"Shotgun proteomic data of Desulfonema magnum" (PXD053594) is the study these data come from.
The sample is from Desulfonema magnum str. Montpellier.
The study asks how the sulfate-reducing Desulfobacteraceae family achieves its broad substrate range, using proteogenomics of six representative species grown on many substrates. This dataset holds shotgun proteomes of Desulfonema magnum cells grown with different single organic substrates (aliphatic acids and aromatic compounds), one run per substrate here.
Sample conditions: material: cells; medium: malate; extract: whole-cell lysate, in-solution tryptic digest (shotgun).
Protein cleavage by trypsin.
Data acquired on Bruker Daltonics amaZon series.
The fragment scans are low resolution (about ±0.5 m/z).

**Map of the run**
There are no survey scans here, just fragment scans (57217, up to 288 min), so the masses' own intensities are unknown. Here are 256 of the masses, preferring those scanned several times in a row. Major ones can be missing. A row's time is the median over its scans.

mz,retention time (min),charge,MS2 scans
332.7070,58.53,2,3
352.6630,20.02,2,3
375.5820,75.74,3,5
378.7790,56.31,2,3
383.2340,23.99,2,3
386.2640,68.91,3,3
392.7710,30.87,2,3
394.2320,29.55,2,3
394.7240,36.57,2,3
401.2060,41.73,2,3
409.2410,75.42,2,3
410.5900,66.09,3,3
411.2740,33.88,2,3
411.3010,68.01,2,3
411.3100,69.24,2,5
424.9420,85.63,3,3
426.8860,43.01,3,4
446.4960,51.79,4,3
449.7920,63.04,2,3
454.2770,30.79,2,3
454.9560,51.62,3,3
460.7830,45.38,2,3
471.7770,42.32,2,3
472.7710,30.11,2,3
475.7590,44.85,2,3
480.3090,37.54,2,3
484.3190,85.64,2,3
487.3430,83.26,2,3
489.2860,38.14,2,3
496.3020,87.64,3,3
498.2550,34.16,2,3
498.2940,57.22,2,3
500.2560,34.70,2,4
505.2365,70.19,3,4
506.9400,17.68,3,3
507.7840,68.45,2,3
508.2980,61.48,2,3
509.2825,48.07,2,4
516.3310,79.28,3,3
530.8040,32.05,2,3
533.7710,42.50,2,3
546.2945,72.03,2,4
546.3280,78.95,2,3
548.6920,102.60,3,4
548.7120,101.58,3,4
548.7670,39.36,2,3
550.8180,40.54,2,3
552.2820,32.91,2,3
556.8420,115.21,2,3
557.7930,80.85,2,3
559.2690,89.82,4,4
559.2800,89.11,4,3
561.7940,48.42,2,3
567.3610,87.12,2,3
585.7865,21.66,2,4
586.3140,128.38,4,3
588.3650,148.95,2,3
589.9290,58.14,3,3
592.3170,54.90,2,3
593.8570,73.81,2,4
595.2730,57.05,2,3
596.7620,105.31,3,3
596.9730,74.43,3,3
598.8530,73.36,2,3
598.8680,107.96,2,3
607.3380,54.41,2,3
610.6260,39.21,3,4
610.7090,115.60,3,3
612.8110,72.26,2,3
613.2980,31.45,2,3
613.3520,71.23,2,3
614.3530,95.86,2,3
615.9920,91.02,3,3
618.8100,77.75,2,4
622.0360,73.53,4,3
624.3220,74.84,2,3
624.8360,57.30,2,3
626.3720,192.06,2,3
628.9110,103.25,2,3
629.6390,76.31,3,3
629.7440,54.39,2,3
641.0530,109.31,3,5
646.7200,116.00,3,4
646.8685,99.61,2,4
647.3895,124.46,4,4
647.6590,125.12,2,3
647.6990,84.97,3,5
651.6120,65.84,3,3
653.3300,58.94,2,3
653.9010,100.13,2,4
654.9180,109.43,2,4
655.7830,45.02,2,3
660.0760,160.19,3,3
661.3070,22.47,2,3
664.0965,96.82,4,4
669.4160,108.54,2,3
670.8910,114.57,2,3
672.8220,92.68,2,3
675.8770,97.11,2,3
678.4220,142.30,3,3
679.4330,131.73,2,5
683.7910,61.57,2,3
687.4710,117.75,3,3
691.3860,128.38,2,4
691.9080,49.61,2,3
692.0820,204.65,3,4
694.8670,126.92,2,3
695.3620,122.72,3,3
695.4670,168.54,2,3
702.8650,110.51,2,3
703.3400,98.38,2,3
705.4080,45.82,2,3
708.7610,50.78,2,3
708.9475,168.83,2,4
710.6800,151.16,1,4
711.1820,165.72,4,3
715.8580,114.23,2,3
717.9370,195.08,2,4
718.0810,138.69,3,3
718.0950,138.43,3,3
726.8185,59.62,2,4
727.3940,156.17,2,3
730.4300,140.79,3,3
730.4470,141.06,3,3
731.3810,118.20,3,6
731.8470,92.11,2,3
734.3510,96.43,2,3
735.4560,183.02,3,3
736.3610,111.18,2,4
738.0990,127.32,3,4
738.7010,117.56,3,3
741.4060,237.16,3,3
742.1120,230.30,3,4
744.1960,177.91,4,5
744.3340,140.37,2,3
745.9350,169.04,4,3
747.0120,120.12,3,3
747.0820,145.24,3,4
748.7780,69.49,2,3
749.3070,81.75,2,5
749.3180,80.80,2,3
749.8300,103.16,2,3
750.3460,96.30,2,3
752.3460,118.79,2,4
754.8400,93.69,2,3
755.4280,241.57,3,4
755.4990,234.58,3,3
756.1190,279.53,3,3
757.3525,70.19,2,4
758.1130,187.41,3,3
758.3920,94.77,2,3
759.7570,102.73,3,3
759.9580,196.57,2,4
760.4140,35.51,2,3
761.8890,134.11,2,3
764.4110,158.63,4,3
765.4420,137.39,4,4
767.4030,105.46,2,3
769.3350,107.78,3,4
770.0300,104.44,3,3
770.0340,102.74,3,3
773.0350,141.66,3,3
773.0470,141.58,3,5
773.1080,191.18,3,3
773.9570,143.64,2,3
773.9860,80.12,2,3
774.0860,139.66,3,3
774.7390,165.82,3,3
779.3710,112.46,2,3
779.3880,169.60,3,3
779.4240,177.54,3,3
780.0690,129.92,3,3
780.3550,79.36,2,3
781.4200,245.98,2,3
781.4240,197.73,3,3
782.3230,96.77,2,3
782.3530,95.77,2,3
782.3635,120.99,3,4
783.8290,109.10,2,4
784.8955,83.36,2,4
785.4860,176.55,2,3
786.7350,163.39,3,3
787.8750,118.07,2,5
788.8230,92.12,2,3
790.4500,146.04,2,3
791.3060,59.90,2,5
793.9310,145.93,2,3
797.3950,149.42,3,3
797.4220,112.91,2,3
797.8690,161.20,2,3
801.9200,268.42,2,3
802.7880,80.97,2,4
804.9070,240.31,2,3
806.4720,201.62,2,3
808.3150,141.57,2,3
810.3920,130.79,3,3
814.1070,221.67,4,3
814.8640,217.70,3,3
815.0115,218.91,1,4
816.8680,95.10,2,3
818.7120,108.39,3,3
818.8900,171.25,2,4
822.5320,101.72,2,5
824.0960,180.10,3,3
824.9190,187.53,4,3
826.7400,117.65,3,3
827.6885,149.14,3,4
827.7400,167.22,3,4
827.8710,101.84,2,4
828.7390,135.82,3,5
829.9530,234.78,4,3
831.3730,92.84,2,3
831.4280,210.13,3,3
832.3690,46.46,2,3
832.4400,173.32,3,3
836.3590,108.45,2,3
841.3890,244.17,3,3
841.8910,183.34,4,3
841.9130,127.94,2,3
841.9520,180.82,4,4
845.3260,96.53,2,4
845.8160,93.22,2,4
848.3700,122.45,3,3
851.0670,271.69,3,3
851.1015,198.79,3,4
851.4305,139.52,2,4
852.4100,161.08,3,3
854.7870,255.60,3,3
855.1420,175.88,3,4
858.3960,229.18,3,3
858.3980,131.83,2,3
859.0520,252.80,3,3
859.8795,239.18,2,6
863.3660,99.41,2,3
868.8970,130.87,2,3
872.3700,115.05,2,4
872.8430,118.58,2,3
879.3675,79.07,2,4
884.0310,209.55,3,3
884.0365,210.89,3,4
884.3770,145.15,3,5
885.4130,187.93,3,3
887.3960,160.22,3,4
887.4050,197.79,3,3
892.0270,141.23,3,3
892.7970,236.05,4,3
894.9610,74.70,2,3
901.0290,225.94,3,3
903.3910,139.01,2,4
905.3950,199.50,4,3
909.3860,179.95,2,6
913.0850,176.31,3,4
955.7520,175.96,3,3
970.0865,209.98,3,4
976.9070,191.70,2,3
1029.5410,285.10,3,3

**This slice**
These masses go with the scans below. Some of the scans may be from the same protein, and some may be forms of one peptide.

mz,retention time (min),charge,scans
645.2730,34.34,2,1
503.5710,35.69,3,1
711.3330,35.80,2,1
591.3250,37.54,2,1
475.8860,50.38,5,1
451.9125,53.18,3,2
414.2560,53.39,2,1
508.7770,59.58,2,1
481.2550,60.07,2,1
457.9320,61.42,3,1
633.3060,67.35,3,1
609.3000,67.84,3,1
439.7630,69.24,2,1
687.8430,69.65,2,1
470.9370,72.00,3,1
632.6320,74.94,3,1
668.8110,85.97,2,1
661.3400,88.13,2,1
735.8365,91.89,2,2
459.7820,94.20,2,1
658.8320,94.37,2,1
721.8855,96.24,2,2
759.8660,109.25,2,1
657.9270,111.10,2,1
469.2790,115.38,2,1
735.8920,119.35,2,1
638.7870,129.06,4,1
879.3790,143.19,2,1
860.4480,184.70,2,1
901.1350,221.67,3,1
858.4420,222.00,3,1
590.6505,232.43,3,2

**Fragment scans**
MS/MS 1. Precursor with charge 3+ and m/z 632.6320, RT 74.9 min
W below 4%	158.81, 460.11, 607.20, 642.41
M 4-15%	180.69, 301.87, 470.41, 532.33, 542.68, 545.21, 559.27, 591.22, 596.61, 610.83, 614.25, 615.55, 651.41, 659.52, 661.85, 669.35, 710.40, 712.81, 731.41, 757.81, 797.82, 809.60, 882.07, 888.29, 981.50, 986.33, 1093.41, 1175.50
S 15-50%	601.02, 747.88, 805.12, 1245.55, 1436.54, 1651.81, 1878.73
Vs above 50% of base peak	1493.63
First choice: DEGTPLAGAHTGMVVGNNR (0.98)
Protein: DUF5666 domain-containing protein (dnm_004990, A0A975BFF6)
Annotated peaks: y4 = 460.11, y5 = 559.27, y10^2 = 542.68, y12^2 = 607.20, y13^2 = 642.41, y16^2 = 797.82, y16^3 = 532.33, y17 = 1651.81, b3 = 301.87, b14^2 = 669.35, b15 = 1436.54, y18-H2O^2 = 882.07, b13-H2O^2 = 610.83, y15 or b16 = 1493.63

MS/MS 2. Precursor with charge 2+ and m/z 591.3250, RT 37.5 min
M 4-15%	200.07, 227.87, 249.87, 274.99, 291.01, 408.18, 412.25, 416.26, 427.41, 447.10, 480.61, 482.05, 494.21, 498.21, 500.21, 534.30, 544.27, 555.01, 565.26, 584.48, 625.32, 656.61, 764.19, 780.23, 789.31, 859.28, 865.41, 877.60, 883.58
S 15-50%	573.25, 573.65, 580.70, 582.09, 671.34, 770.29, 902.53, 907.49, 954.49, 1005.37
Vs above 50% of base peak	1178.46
First choice: NIALVSHGDAGK (0.99)
Protein: Elongation factor G (fusA2, A0A975GQC8)
Annotated peaks: y3 = 274.99, y5 = 447.10, y7 = 671.34, y8 = 770.29, y9 = 883.58, y10 = 954.49, y11^2 = 534.30, b4 = 412.25, b9 = 907.49, y9-H2O = 865.41, b5-NH3 = 494.21, a2 = 200.07, parent-H2O^2 = 582.09

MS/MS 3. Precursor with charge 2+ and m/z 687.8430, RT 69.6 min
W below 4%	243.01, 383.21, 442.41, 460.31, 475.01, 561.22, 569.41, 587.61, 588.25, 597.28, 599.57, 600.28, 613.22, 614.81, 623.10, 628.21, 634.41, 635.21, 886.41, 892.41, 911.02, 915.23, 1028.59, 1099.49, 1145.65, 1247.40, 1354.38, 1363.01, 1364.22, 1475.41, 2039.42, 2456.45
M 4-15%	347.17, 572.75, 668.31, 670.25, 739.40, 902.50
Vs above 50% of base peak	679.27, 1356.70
First choice: ETLEYAAHLAEK (0.99)
Protein: Universal stress protein family protein (dnm_022770, A0A975BJ41)
Annotated peaks: y3 = 347.17, y4 = 460.31, y5 = 597.28, y6 = 668.31, y7 = 739.40, y8 = 902.50, y10^2 = 572.75, b9 = 1028.59, b10 = 1099.49

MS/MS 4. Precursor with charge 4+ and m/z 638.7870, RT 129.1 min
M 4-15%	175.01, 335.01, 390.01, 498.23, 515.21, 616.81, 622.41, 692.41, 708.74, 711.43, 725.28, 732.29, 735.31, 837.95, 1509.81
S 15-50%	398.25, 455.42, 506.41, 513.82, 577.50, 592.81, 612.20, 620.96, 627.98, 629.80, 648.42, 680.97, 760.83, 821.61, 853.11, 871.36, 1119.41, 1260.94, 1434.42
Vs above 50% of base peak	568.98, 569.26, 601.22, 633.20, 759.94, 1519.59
First choice: unassigned

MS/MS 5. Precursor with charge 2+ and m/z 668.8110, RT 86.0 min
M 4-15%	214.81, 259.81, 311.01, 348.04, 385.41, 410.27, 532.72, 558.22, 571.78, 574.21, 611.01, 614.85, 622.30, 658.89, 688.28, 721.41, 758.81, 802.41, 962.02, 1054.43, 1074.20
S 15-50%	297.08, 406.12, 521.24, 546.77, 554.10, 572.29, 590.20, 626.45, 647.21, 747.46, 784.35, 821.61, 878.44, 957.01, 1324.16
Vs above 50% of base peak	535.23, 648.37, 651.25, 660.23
First choice: EISEMVLEDSGK (0.90)
Protein: Uncharacterized protein (dnm_084240, A0A975BV51)
Annotated peaks: y4 = 406.12, y5 = 535.23, y6 = 648.37, y7 = 747.46, y8 = 878.44, b5 = 590.20, b7 = 802.41, b5-H2O = 572.29, b7-H2O = 784.35, parent-H2O^2 = 660.23

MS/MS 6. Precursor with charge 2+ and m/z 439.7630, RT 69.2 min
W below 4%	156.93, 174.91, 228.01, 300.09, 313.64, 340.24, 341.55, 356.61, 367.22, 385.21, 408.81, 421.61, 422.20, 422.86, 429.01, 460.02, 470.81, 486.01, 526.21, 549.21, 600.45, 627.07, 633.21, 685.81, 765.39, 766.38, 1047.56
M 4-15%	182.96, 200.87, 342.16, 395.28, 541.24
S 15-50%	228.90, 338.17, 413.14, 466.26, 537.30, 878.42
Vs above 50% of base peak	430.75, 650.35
First choice: VEALKYR (0.65)
Protein: oxoglutarate dehydrogenase (succinyl-transferring) (sucA, A0A975BM36), if the peptide is right
Annotated peaks: y1 = 174.91, y2 = 338.17, y3 = 466.26, y5 = 650.35, b2 = 228.90, b3 = 300.09, b4 = 413.14, b5 = 541.24, b4-H2O = 395.28, a2 = 200.87, a4 = 385.21, parent-H2O^2 = 430.75

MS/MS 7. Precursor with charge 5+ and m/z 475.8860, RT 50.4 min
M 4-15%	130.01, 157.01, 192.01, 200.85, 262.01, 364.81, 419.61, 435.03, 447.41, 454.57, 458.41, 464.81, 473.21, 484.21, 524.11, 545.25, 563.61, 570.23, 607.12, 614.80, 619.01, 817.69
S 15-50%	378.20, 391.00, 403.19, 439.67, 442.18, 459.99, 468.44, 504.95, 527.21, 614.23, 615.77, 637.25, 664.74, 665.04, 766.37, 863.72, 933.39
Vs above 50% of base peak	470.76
First choice: no confident match

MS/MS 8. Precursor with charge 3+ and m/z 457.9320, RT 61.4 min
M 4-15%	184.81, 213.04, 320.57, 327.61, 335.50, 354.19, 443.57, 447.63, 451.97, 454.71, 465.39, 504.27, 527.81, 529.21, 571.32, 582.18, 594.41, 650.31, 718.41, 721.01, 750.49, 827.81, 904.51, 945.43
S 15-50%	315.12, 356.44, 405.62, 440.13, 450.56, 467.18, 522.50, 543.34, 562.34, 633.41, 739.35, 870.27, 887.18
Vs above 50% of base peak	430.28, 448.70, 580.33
First choice: LVDKSPVAVQMGK (0.99)
Protein: Enoyl-CoA hydratase domain-containing protein 3, mitochondrial (dnm_035630, A0A975BKS0)
Annotated peaks: y5 = 562.34, y6 = 633.41, y11^2 = 580.33, b2 = 213.04, b5 = 543.34, b6^2 = 320.57, b7 = 739.35, b8^2 = 405.62, y11-H2O^2 = 571.32, parent-H2O^3 = 451.97

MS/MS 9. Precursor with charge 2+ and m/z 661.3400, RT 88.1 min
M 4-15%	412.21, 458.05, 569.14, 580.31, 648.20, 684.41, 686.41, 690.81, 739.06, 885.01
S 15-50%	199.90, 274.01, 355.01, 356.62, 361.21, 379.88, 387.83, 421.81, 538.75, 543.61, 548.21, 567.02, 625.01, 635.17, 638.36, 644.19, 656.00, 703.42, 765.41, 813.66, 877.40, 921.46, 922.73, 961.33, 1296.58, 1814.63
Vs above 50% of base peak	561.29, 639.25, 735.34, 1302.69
First choice: SLSLGESSAEWR (0.99)
Protein: DUF1566 (dnm_076320, A0A975BU58)
Annotated peaks: y2 = 361.21, y4 = 561.29, y5 = 648.20, y6 = 735.34, y8 = 921.46, b5 = 458.05, b10 = 961.33, b6-H2O = 569.14

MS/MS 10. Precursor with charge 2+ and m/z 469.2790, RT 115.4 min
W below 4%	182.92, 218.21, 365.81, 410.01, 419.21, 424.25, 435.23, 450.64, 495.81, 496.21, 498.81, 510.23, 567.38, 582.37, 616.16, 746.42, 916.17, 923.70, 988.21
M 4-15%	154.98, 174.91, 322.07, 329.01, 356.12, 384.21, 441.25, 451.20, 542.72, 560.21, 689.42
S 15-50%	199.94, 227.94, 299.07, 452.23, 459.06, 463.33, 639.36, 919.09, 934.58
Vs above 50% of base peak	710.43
First choice: NIAGIFFR (0.98)
Protein: Formylmethanofuran dehydrogenase subunit E domain-containing protein (dnm_057640, A0A975BQA2)
Annotated peaks: y1 = 174.91, y2 = 322.07, y4 = 582.37, y5 = 639.36, y6 = 710.43, b2 = 227.94, b3 = 299.07, b4 = 356.12, b6 = 616.16, b7-NH3 = 746.42, a2 = 199.94, a5 = 441.25, b5-H2O or y3-H2O = 451.20, b5-NH3 or y3-NH3 = 452.23

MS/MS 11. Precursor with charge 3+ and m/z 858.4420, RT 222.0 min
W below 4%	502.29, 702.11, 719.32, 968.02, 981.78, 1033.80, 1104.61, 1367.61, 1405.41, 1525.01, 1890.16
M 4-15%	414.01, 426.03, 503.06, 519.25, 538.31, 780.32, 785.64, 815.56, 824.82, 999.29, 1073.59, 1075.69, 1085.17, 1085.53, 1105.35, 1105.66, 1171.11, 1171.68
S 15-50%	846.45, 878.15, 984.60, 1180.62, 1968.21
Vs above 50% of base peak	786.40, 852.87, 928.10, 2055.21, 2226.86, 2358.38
First choice: TDMGNSLVWAFVLDQIMDKFDK (0.90)
Protein: DUF5666 domain-containing protein (dnm_004990, A0A975BFF6)
Annotated peaks: y13^2 = 785.64, y14^2 = 878.15, y15^2 = 928.10, y16 = 1968.21, y16^2 = 984.60, y17 = 2055.21, y18^2 = 1085.53, y20^3 = 786.40, y21^3 = 824.82, b5 = 519.25, b7 = 719.32, b9^2 = 503.06, b10 = 1075.69, b10^2 = 538.31, y19-H2O^2 = 1104.61, b5-NH3 = 502.29, parent-H2O^3 = 852.87

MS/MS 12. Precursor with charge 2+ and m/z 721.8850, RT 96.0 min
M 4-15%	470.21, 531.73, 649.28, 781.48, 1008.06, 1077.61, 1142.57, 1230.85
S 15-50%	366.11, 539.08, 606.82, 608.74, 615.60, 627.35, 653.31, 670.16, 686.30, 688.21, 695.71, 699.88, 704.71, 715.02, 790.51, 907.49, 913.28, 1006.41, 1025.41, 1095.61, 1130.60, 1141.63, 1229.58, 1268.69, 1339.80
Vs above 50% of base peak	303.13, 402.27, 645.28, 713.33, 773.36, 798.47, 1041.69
First choice: NVVDEIQDQVQR (0.99)
Protein: Methyl-accepting chemotaxis protein signailing-domain containing protein (dnm_040700, A0A975BN90)
Annotated peaks: y2 = 303.13, y3 = 402.27, y5 = 645.28, y6 = 773.36, y9 = 1130.60, y10 = 1229.58, y10^2 = 615.60, b6 = 670.16, b7 = 798.47, b8 = 913.28, b9 = 1041.69, b11 = 1268.69, y5-H2O = 627.35, b5-H2O = 539.08, b6-NH3 = 653.31, b7-NH3 = 781.48

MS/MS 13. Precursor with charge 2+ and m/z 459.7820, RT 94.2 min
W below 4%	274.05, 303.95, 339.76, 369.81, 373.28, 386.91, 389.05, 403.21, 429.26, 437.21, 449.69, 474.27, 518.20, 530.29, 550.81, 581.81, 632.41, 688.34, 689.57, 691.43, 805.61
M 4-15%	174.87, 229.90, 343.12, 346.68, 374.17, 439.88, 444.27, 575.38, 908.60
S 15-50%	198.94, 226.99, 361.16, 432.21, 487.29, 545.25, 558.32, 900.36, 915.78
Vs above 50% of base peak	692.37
First choice: ILFLAGER (0.99)
Protein: Propionate-CoA ligase (prpE2, A0A975BU89)
Annotated peaks: y3 = 361.16, y4 = 432.21, y5 = 545.25, y6 = 692.37, y6^2 = 346.68, b2 = 226.99, b3 = 374.17, b4 = 487.29, b5 = 558.32, y3-H2O = 343.12, a5 = 530.29

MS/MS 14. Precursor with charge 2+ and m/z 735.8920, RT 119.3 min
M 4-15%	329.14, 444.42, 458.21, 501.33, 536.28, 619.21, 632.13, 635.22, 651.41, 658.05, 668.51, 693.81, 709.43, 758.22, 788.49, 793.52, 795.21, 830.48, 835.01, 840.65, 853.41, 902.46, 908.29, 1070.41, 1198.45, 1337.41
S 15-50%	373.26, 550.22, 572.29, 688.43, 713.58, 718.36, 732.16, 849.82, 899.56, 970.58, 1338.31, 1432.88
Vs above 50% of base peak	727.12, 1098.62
First choice: NSEQIGEIVGAVVR (0.90)
Protein: Methyl-accepting chemotaxis protein signailing-domain containing protein (dnm_040700, A0A975BN90)
Annotated peaks: y3 = 373.26, y4 = 444.42, y5 = 501.33, y7 = 713.58, y9 = 899.56, b5 = 572.29, b9 = 970.58, b11 = 1098.62, b8-H2O = 853.41, parent-H2O^2 = 727.12

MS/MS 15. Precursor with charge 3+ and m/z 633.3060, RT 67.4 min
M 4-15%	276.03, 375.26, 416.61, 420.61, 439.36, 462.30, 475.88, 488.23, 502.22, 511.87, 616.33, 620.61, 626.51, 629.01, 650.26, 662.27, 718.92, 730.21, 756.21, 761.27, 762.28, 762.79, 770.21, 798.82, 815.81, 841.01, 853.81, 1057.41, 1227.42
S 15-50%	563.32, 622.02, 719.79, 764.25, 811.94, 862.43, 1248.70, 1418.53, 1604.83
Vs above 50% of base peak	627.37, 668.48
First choice: NHVDAINITDNQTSVTR (0.99)
Protein: Methylenetetrahydrofolate reductase (dnm_033650, A0A975BKY2)
Annotated peaks: y2 = 276.03, y3 = 375.26, y4 = 462.30, y5 = 563.32, y11 = 1248.70, b6 = 650.26, b7 = 764.25, b8^2 = 439.36, b12^2 = 668.48, b13^2 = 718.92, b14^2 = 762.79, b15^2 = 811.94, b16^2 = 862.43, y9-H2O^2 = 502.22, b13-H2O = 1418.53, b15-H2O = 1604.83, parent-H2O^3 = 627.37

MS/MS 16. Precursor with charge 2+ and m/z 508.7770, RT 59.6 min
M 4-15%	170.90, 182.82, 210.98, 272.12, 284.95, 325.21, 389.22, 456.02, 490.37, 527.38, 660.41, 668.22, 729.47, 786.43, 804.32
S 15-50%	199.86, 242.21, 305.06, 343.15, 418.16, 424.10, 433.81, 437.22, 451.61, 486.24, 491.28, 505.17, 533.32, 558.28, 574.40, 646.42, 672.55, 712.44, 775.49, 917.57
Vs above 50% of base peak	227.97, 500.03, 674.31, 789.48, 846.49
First choice: VAAEEVLSAK (0.99)
Protein: Methyl-accepting chemotaxis protein signailing-domain containing protein (dnm_040700, A0A975BN90)
Annotated peaks: y3 = 305.06, y4 = 418.16, y6 = 646.42, y7 = 775.49, y8 = 846.49, y9 = 917.57, b3 = 242.21, b7 = 712.44, a4 = 343.15, parent-H2O^2 = 500.03

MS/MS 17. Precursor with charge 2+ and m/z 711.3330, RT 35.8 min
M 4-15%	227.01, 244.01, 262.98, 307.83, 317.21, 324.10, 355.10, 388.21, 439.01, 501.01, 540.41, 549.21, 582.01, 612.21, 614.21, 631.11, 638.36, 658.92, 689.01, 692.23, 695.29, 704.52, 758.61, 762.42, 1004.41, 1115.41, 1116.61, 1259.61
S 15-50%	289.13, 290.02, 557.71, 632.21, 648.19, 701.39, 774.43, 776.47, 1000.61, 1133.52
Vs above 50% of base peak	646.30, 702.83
First choice: SGYNPEKPMENR (0.99)
Protein: Sulfite reductase, dissimilatory-type, subunit beta (dsrB, A0A975GSN7)
Annotated peaks: y2 = 289.13, y4 = 549.21, y5 = 646.30, y6 = 774.43, y8 = 1000.61, y8^2 = 501.01, y9^2 = 557.71, b6 = 648.19, b7 = 776.47, b9 = 1004.41, b10 = 1133.52, y10-H2O = 1259.61, y11-H2O^2 = 658.92, b3-H2O = 290.02, b10-H2O = 1115.41

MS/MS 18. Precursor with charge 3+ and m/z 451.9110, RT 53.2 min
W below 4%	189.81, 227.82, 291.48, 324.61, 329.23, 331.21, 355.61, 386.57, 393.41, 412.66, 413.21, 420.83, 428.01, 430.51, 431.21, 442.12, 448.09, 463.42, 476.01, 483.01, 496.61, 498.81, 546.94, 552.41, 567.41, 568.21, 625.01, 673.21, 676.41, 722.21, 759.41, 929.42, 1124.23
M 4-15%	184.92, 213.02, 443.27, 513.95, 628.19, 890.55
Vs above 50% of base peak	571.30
First choice: VIDDSNKPFYR (0.50) / VLDDSNKPFYR (0.50)
Protein: Propionate-CoA ligase (prpE2, A0A975BU89)
Annotated peaks, taking the likeliest candidate: y6^2 = 412.66, y8^2 = 513.95, y9^2 = 571.30, y10^2 = 628.19, b2 = 213.02, b4 = 443.27, b7^2 = 386.57, a2 = 184.92

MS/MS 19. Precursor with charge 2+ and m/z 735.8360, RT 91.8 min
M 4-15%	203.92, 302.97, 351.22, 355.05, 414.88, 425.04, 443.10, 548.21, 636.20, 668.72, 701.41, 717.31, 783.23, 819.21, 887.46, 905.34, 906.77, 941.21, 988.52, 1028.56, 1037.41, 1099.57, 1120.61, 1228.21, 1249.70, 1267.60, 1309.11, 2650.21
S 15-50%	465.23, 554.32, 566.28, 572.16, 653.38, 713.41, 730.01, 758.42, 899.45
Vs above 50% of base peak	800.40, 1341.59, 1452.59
First choice: AGQDAEVSFTNFGK (0.99)
Protein: ATP synthase gamma chain (atpG, A0A975BWY2)
Annotated peaks: y3 = 351.22, y4 = 465.23, y5 = 566.28, y6 = 713.41, y7 = 800.40, y8 = 899.45, y9 = 1028.56, y10 = 1099.57, b5 = 443.10, b6 = 572.16, b8 = 758.42, b9 = 905.34, b11 = 1120.61, b12 = 1267.60, y5-H2O = 548.21, y7-NH3 = 783.23, b4-NH3 = 355.05, b5-H2O = 425.04, b6-H2O = 554.32, b7-H2O = 653.38, b9-H2O = 887.46, b10-H2O = 988.52

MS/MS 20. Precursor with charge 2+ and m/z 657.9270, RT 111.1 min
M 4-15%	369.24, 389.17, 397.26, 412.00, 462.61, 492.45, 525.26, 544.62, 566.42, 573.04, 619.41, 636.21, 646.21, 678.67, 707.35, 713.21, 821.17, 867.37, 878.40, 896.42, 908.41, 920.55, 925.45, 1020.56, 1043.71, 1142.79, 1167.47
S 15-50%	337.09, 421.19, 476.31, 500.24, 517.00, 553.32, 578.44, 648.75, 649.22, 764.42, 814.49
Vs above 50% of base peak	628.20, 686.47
First choice: not identified

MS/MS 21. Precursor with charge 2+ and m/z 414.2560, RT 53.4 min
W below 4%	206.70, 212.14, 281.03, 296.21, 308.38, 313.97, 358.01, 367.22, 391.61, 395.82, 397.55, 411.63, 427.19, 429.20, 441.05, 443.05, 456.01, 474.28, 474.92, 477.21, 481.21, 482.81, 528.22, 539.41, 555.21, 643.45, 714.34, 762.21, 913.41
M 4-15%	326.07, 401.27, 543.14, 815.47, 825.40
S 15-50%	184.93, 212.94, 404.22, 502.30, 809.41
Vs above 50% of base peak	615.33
First choice: IVITEPR (0.85)
Protein: AMP-binding enzyme (dnm_063620, A0A975BRD5)
Annotated peaks: y3 = 401.27, y4 = 502.30, y5 = 615.33, b2 = 212.94, b3 = 326.07, b4 = 427.19, a2 = 184.93

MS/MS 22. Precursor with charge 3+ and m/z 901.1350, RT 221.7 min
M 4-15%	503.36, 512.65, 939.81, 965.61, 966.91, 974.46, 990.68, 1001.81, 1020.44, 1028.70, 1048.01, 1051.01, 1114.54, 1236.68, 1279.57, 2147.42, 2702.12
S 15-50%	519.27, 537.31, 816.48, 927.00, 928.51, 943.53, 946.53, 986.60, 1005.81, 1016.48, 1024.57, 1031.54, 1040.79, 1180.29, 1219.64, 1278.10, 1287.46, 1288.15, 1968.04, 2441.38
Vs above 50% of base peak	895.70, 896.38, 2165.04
First choice: KTDMGNSLVWAFVLDQIMDKFDK (0.90)
Protein: DUF5666 domain-containing protein (dnm_004990, A0A975BFF6)
Annotated peaks: y4 = 537.31, y7 = 896.38, y8 = 1024.57, y8^2 = 512.65, y16 = 1968.04, y21^2 = 1236.68, y22^2 = 1287.46, b9 = 946.53, b19 = 2165.04, y4-H2O = 519.27, b10-H2O = 1114.54, b18-H2O^2 = 1016.48, b22^2 or y22-H2O^2 = 1278.10

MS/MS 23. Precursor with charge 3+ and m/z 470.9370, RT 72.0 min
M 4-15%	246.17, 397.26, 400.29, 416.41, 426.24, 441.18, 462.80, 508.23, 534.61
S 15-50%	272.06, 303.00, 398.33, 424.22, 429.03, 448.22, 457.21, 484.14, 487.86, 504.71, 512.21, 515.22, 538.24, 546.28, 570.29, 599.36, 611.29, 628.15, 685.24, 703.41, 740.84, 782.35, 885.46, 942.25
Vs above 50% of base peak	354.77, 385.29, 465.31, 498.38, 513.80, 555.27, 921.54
First choice: KAGEETSPLLIPR (0.99)
Protein: ATP synthase gamma chain (atpG, A0A975BWY2)
Annotated peaks: y2 = 272.06, y3 = 385.29, y4 = 498.38, y6^2 = 354.77, y7^2 = 398.33, b5 = 515.22, b7 = 703.41, b9^2 = 457.21, b11^2 = 570.29, b8-H2O = 782.35, b9-H2O^2 = 448.22, b10^2 or y9^2 = 513.80, parent-H2O^3 = 465.31

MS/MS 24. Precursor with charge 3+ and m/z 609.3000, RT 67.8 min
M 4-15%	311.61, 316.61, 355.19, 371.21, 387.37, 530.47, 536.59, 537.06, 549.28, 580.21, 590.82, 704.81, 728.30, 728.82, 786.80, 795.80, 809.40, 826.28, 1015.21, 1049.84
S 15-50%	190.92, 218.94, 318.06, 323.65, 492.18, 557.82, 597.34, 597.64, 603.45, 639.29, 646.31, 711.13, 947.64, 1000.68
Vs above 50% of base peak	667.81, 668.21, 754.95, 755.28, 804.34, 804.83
Against scan 17, this peptide measures about 404.23 Da heavier. Recurring here: scan 17's y5, y8 and y9^2.
First choice: AFVSSGYNPEKPMENR (0.99)
Protein: Sulfite reductase, dissimilatory-type, subunit beta (dsrB, A0A975GSN7)
Annotated peaks: y5 = 646.31, y5^2 = 323.65, y8 = 1000.68, y9^2 = 557.82, y11^2 = 667.81, y12^2 = 711.13, y13^2 = 754.95, y14^2 = 804.83, y14^3 = 536.59, b2 = 218.94, b3 = 318.06, b5 = 492.18, b11^2 = 590.82, b13^2 = 704.81, a2 = 190.92, y10^2 or b12^2 = 639.29, parent-H2O^3 = 603.45

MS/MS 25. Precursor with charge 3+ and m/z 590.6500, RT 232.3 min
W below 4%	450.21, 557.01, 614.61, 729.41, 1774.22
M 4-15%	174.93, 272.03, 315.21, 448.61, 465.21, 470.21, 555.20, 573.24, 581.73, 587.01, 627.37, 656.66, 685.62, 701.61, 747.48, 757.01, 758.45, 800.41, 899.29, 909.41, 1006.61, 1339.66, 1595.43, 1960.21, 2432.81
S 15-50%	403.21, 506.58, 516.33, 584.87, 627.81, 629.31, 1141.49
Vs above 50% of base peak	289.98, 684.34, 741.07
First choice: NSEQIGEIVGAVVRIAD (0.70) / NSEQGIEIVGAVVRIAD (0.05)
Protein: Methyl-accepting chemotaxis protein signailing-domain containing protein (dnm_040700, A0A975BN90), if the peptide is right
Annotated peaks, taking the likeliest candidate: y5 = 573.24, y8 = 800.41, y9 = 899.29, y9^2 = 450.21, y10^2 = 506.58, y11 = 1141.49, y13^2 = 656.66, b6 = 629.31, b6^2 = 315.21, b7 = 758.45, parent-H2O^3 = 584.87

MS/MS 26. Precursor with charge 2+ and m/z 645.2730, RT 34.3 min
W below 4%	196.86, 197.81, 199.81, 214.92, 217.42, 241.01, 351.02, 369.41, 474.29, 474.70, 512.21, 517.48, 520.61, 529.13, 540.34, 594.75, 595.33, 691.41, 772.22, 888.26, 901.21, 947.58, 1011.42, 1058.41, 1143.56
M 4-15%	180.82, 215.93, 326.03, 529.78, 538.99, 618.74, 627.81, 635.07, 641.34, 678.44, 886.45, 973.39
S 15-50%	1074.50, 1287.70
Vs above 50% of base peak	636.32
First choice: SQTSNMTDYDK (0.99)
Protein: AMP-binding enzyme (dnm_063620, A0A975BRD5)
Annotated peaks: y4 = 540.34, y5 = 641.34, y7 = 886.45, y8 = 973.39, y9 = 1074.50, b10 = 1143.56, b9-NH3 = 1011.42, parent-H2O^2 = 636.32

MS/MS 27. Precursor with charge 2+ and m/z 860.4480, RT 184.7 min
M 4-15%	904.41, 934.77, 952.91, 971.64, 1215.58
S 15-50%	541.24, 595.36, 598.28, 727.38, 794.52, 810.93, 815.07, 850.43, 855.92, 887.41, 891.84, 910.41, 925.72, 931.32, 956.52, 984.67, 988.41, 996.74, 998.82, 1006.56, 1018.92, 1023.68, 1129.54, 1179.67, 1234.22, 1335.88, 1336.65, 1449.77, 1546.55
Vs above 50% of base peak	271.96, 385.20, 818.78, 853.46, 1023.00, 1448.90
First choice: GSGFEFVDAIVGGVIPR (0.90)
Protein: Elongation factor G (fusA2, A0A975GQC8)
Annotated peaks: y2 = 271.96, y3 = 385.20, y5 = 541.24, y6 = 598.28, y10 = 996.74, b9 = 910.41, b10 = 1023.68, b12 = 1179.67, b15 = 1448.90, b15 iso1 = 1449.77

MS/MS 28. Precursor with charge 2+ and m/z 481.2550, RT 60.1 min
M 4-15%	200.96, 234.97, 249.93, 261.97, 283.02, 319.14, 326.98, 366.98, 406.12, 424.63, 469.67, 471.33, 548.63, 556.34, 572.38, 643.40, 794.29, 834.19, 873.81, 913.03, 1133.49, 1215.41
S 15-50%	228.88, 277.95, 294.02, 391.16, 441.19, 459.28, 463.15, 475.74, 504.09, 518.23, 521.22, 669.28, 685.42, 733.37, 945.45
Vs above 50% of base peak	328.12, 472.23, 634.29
First choice: DLVIDSGSR (0.99)
Protein: Acetyl-CoA decarbonylase/synthase complex, subunit gamma (cdhE, A0A975BHJ2)
Annotated peaks: y2 = 261.97, y3 = 319.14, y4 = 406.12, y5 = 521.22, y6 = 634.29, y7 = 733.37, b3 = 328.12, b4 = 441.19, b5 = 556.34, b6 = 643.40, y5-NH3 = 504.09, a2 = 200.96, parent-H2O^2 = 472.23

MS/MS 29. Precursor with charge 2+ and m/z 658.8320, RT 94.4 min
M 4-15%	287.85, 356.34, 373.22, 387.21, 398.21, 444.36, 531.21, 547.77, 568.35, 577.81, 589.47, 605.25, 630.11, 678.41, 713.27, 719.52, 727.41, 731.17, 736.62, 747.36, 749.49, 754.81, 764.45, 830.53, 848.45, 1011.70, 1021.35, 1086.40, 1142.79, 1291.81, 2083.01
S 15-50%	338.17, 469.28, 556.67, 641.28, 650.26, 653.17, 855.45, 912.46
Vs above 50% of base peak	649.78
First choice: GFTVGGETVMYR (0.99)
Protein: Acetyl-CoA decarbonylase/synthase complex, subunit gamma (cdhE, A0A975BHJ2)
Annotated peaks: y2 = 338.17, y3 = 469.28, y4 = 568.35, y7 = 855.45, y8 = 912.46, y9 = 1011.70, y10^2 = 556.67, b8 = 749.49, b9 = 848.45, y10-H2O^2 = 547.77, b4-H2O = 387.21, b5-H2O = 444.36, b9-H2O = 830.53, parent-H2O^2 = 649.78

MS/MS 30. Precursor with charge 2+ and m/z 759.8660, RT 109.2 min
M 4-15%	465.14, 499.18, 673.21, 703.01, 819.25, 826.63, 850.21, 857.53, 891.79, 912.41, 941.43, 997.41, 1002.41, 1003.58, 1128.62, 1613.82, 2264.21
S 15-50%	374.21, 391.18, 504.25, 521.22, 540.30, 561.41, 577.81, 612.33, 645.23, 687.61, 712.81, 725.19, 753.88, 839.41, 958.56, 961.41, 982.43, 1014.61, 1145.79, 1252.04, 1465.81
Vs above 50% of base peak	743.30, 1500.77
First choice: DNGSIAAEVTGITDR (0.99)
Protein: Uncharacterized protein (dnm_051260, A0A975BP53)
Annotated peaks: y3 = 391.18, y4 = 504.25, y5 = 561.41, y9 = 961.41, y11 = 1145.79, b4 = 374.21, b9 = 857.53, b10 = 958.56, b12 = 1128.62, y10-H2O = 1014.61, b6-H2O = 540.30, b7-NH3 = 612.33, b9-H2O = 839.41, b10-NH3 = 941.43, b11-H2O = 997.41, y13^2 or y6-NH3 = 645.23

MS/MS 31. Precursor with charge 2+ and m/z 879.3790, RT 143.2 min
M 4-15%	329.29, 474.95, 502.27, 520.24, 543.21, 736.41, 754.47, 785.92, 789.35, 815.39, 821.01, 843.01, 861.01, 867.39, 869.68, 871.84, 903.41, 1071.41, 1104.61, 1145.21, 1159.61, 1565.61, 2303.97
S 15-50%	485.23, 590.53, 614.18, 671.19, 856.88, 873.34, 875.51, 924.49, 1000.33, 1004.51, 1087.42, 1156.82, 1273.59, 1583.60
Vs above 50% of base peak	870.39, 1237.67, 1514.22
First choice: AGDLYSFMDSGEFYR (0.99)
Protein: Phosphoserine aminotransferase (serC, A0A975BW58)
Annotated peaks: y3 = 485.23, y4 = 614.18, y5 = 671.19, y7 = 873.34, y8 = 1004.51, y13^2 = 815.39, b5 = 520.24, b7 = 754.47, b9 = 1000.33, b10 = 1087.42, b12 = 1273.59, b14 = 1583.60, b5-H2O = 502.27, b7-H2O = 736.41, b8-H2O = 867.39, b14-H2O = 1565.61, a4 = 329.29, parent-H2O^2 = 870.39

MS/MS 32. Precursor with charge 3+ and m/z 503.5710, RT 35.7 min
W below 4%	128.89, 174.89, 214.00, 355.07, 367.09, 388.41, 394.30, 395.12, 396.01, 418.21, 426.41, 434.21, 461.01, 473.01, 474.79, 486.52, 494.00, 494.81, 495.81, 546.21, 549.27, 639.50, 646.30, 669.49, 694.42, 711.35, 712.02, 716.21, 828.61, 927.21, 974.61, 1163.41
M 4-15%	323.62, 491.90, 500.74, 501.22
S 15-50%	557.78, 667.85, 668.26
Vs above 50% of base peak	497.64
Against scan 17, the neutral mass is about 87.04 Da heavier. Recurring here: scan 17's y4, y5, y8^2 and y9^2.
First choice: SSGYNPEKPMENR (0.99)
Protein: Sulfite reductase, dissimilatory-type, subunit beta (dsrB, A0A975GSN7)
Annotated peaks: y4 = 549.27, y5 = 646.30, y5^2 = 323.62, y8^2 = 501.22, y9^2 = 557.78, y12^3 = 474.79, b4 = 395.12, b10^2 = 546.21, a4 = 367.09, y11^2 or b12^2 = 667.85, parent-H2O^3 = 497.64

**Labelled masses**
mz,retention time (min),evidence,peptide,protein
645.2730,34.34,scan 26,SQTSNMTDYDK,AMP-binding enzyme (A0A975BRD5)
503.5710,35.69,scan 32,SSGYNPEKPMENR,dsrB
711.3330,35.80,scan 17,SGYNPEKPMENR,dsrB
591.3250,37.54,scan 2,NIALVSHGDAGK,fusA2
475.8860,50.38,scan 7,unassigned,-
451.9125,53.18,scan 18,VIDDSNKPFYR (I or L uncertain),prpE2
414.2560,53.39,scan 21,IVITEPR,AMP-binding enzyme (A0A975BRD5)
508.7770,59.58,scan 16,VAAEEVLSAK,Methyl-accepting chemotaxis protein signailing-domain containing protein (A0A975BN90)
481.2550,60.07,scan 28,DLVIDSGSR,cdhE
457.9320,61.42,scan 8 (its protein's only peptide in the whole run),LVDKSPVAVQMGK,"Enoyl-CoA hydratase domain-containing protein 3, mitochondrial (A0A975BKS0) (rests on one peptide)"
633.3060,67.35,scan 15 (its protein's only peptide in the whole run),NHVDAINITDNQTSVTR,Methylenetetrahydrofolate reductase (A0A975BKY2) (rests on one peptide)
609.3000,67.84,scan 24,AFVSSGYNPEKPMENR,dsrB
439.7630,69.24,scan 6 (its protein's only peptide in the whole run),VEALKYR (uncertain),"sucA, if the peptide is right (rests on one peptide)"
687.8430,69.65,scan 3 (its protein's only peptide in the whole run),ETLEYAAHLAEK,Universal stress protein family protein (A0A975BJ41) (rests on one peptide)
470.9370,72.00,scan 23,KAGEETSPLLIPR,atpG
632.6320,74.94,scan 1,DEGTPLAGAHTGMVVGNNR,DUF5666 domain-containing protein (A0A975BFF6)
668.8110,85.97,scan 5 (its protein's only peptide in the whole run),EISEMVLEDSGK,Uncharacterized protein (A0A975BV51) (rests on one peptide)
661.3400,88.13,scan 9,SLSLGESSAEWR,DUF1566 (A0A975BU58)
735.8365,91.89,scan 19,AGQDAEVSFTNFGK,atpG
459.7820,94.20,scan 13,ILFLAGER,prpE2
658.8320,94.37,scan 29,GFTVGGETVMYR,cdhE
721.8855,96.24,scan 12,NVVDEIQDQVQR,Methyl-accepting chemotaxis protein signailing-domain containing protein (A0A975BN90)
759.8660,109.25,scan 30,DNGSIAAEVTGITDR,Uncharacterized protein (A0A975BP53)
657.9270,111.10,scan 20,unassigned,-
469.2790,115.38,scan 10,NIAGIFFR,Formylmethanofuran dehydrogenase subunit E domain-containing protein (A0A975BQA2)
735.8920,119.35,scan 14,NSEQIGEIVGAVVR,Methyl-accepting chemotaxis protein signailing-domain containing protein (A0A975BN90)
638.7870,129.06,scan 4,unassigned,-
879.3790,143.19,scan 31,AGDLYSFMDSGEFYR,serC
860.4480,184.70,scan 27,GSGFEFVDAIVGGVIPR,fusA2
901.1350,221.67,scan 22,KTDMGNSLVWAFVLDQIMDKFDK,DUF5666 domain-containing protein (A0A975BFF6)
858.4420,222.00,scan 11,TDMGNSLVWAFVLDQIMDKFDK,DUF5666 domain-containing protein (A0A975BFF6)
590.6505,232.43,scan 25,NSEQIGEIVGAVVRIAD (uncertain),"Methyl-accepting chemotaxis protein signailing-domain containing protein (A0A975BN90), if the peptide is right"

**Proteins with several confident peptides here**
- Scans 1, 11 and 22: 3 peptides of DUF5666 domain-containing protein (dnm_004990, A0A975BFF6). These scans cover residues 212-230 and 366-388 of its 435 residues.
- Scans 2 and 27: 2 peptides of Elongation factor G (fusA2, A0A975GQC8). These scans cover residues 10-21 and 515-531 of its 690 residues.
- Scans 12, 14 and 16: 3 peptides of Methyl-accepting chemotaxis protein signailing-domain containing protein (dnm_040700, A0A975BN90). These scans cover residues 165-178, 227-238 and 549-558 of its 649 residues. Scan 25 may belong here too.
- Scans 13 and 18: 2 peptides of Propionate-CoA ligase (prpE2, A0A975BU89). These scans cover residues 36-46 and 362-369 of its 635 residues.
- Scans 17, 24 and 32: 3 peptides of Sulfite reductase, dissimilatory-type, subunit beta (dsrB, A0A975GSN7). These scans cover residues 2-17 of its 382 residues.
- Scans 19 and 23: 2 peptides of ATP synthase gamma chain (atpG, A0A975BWY2). These scans cover residues 59-71 and 108-121 of its 297 residues.
- Scans 21 and 26: 2 peptides of AMP-binding enzyme (dnm_063620, A0A975BRD5). These scans cover residues 2-12 and 155-161 of its 542 residues.
- Scans 28 and 29: 2 peptides of Acetyl-CoA decarbonylase/synthase complex, subunit gamma (cdhE, A0A975BHJ2). These scans cover residues 72-83 and 228-236 of its 446 residues.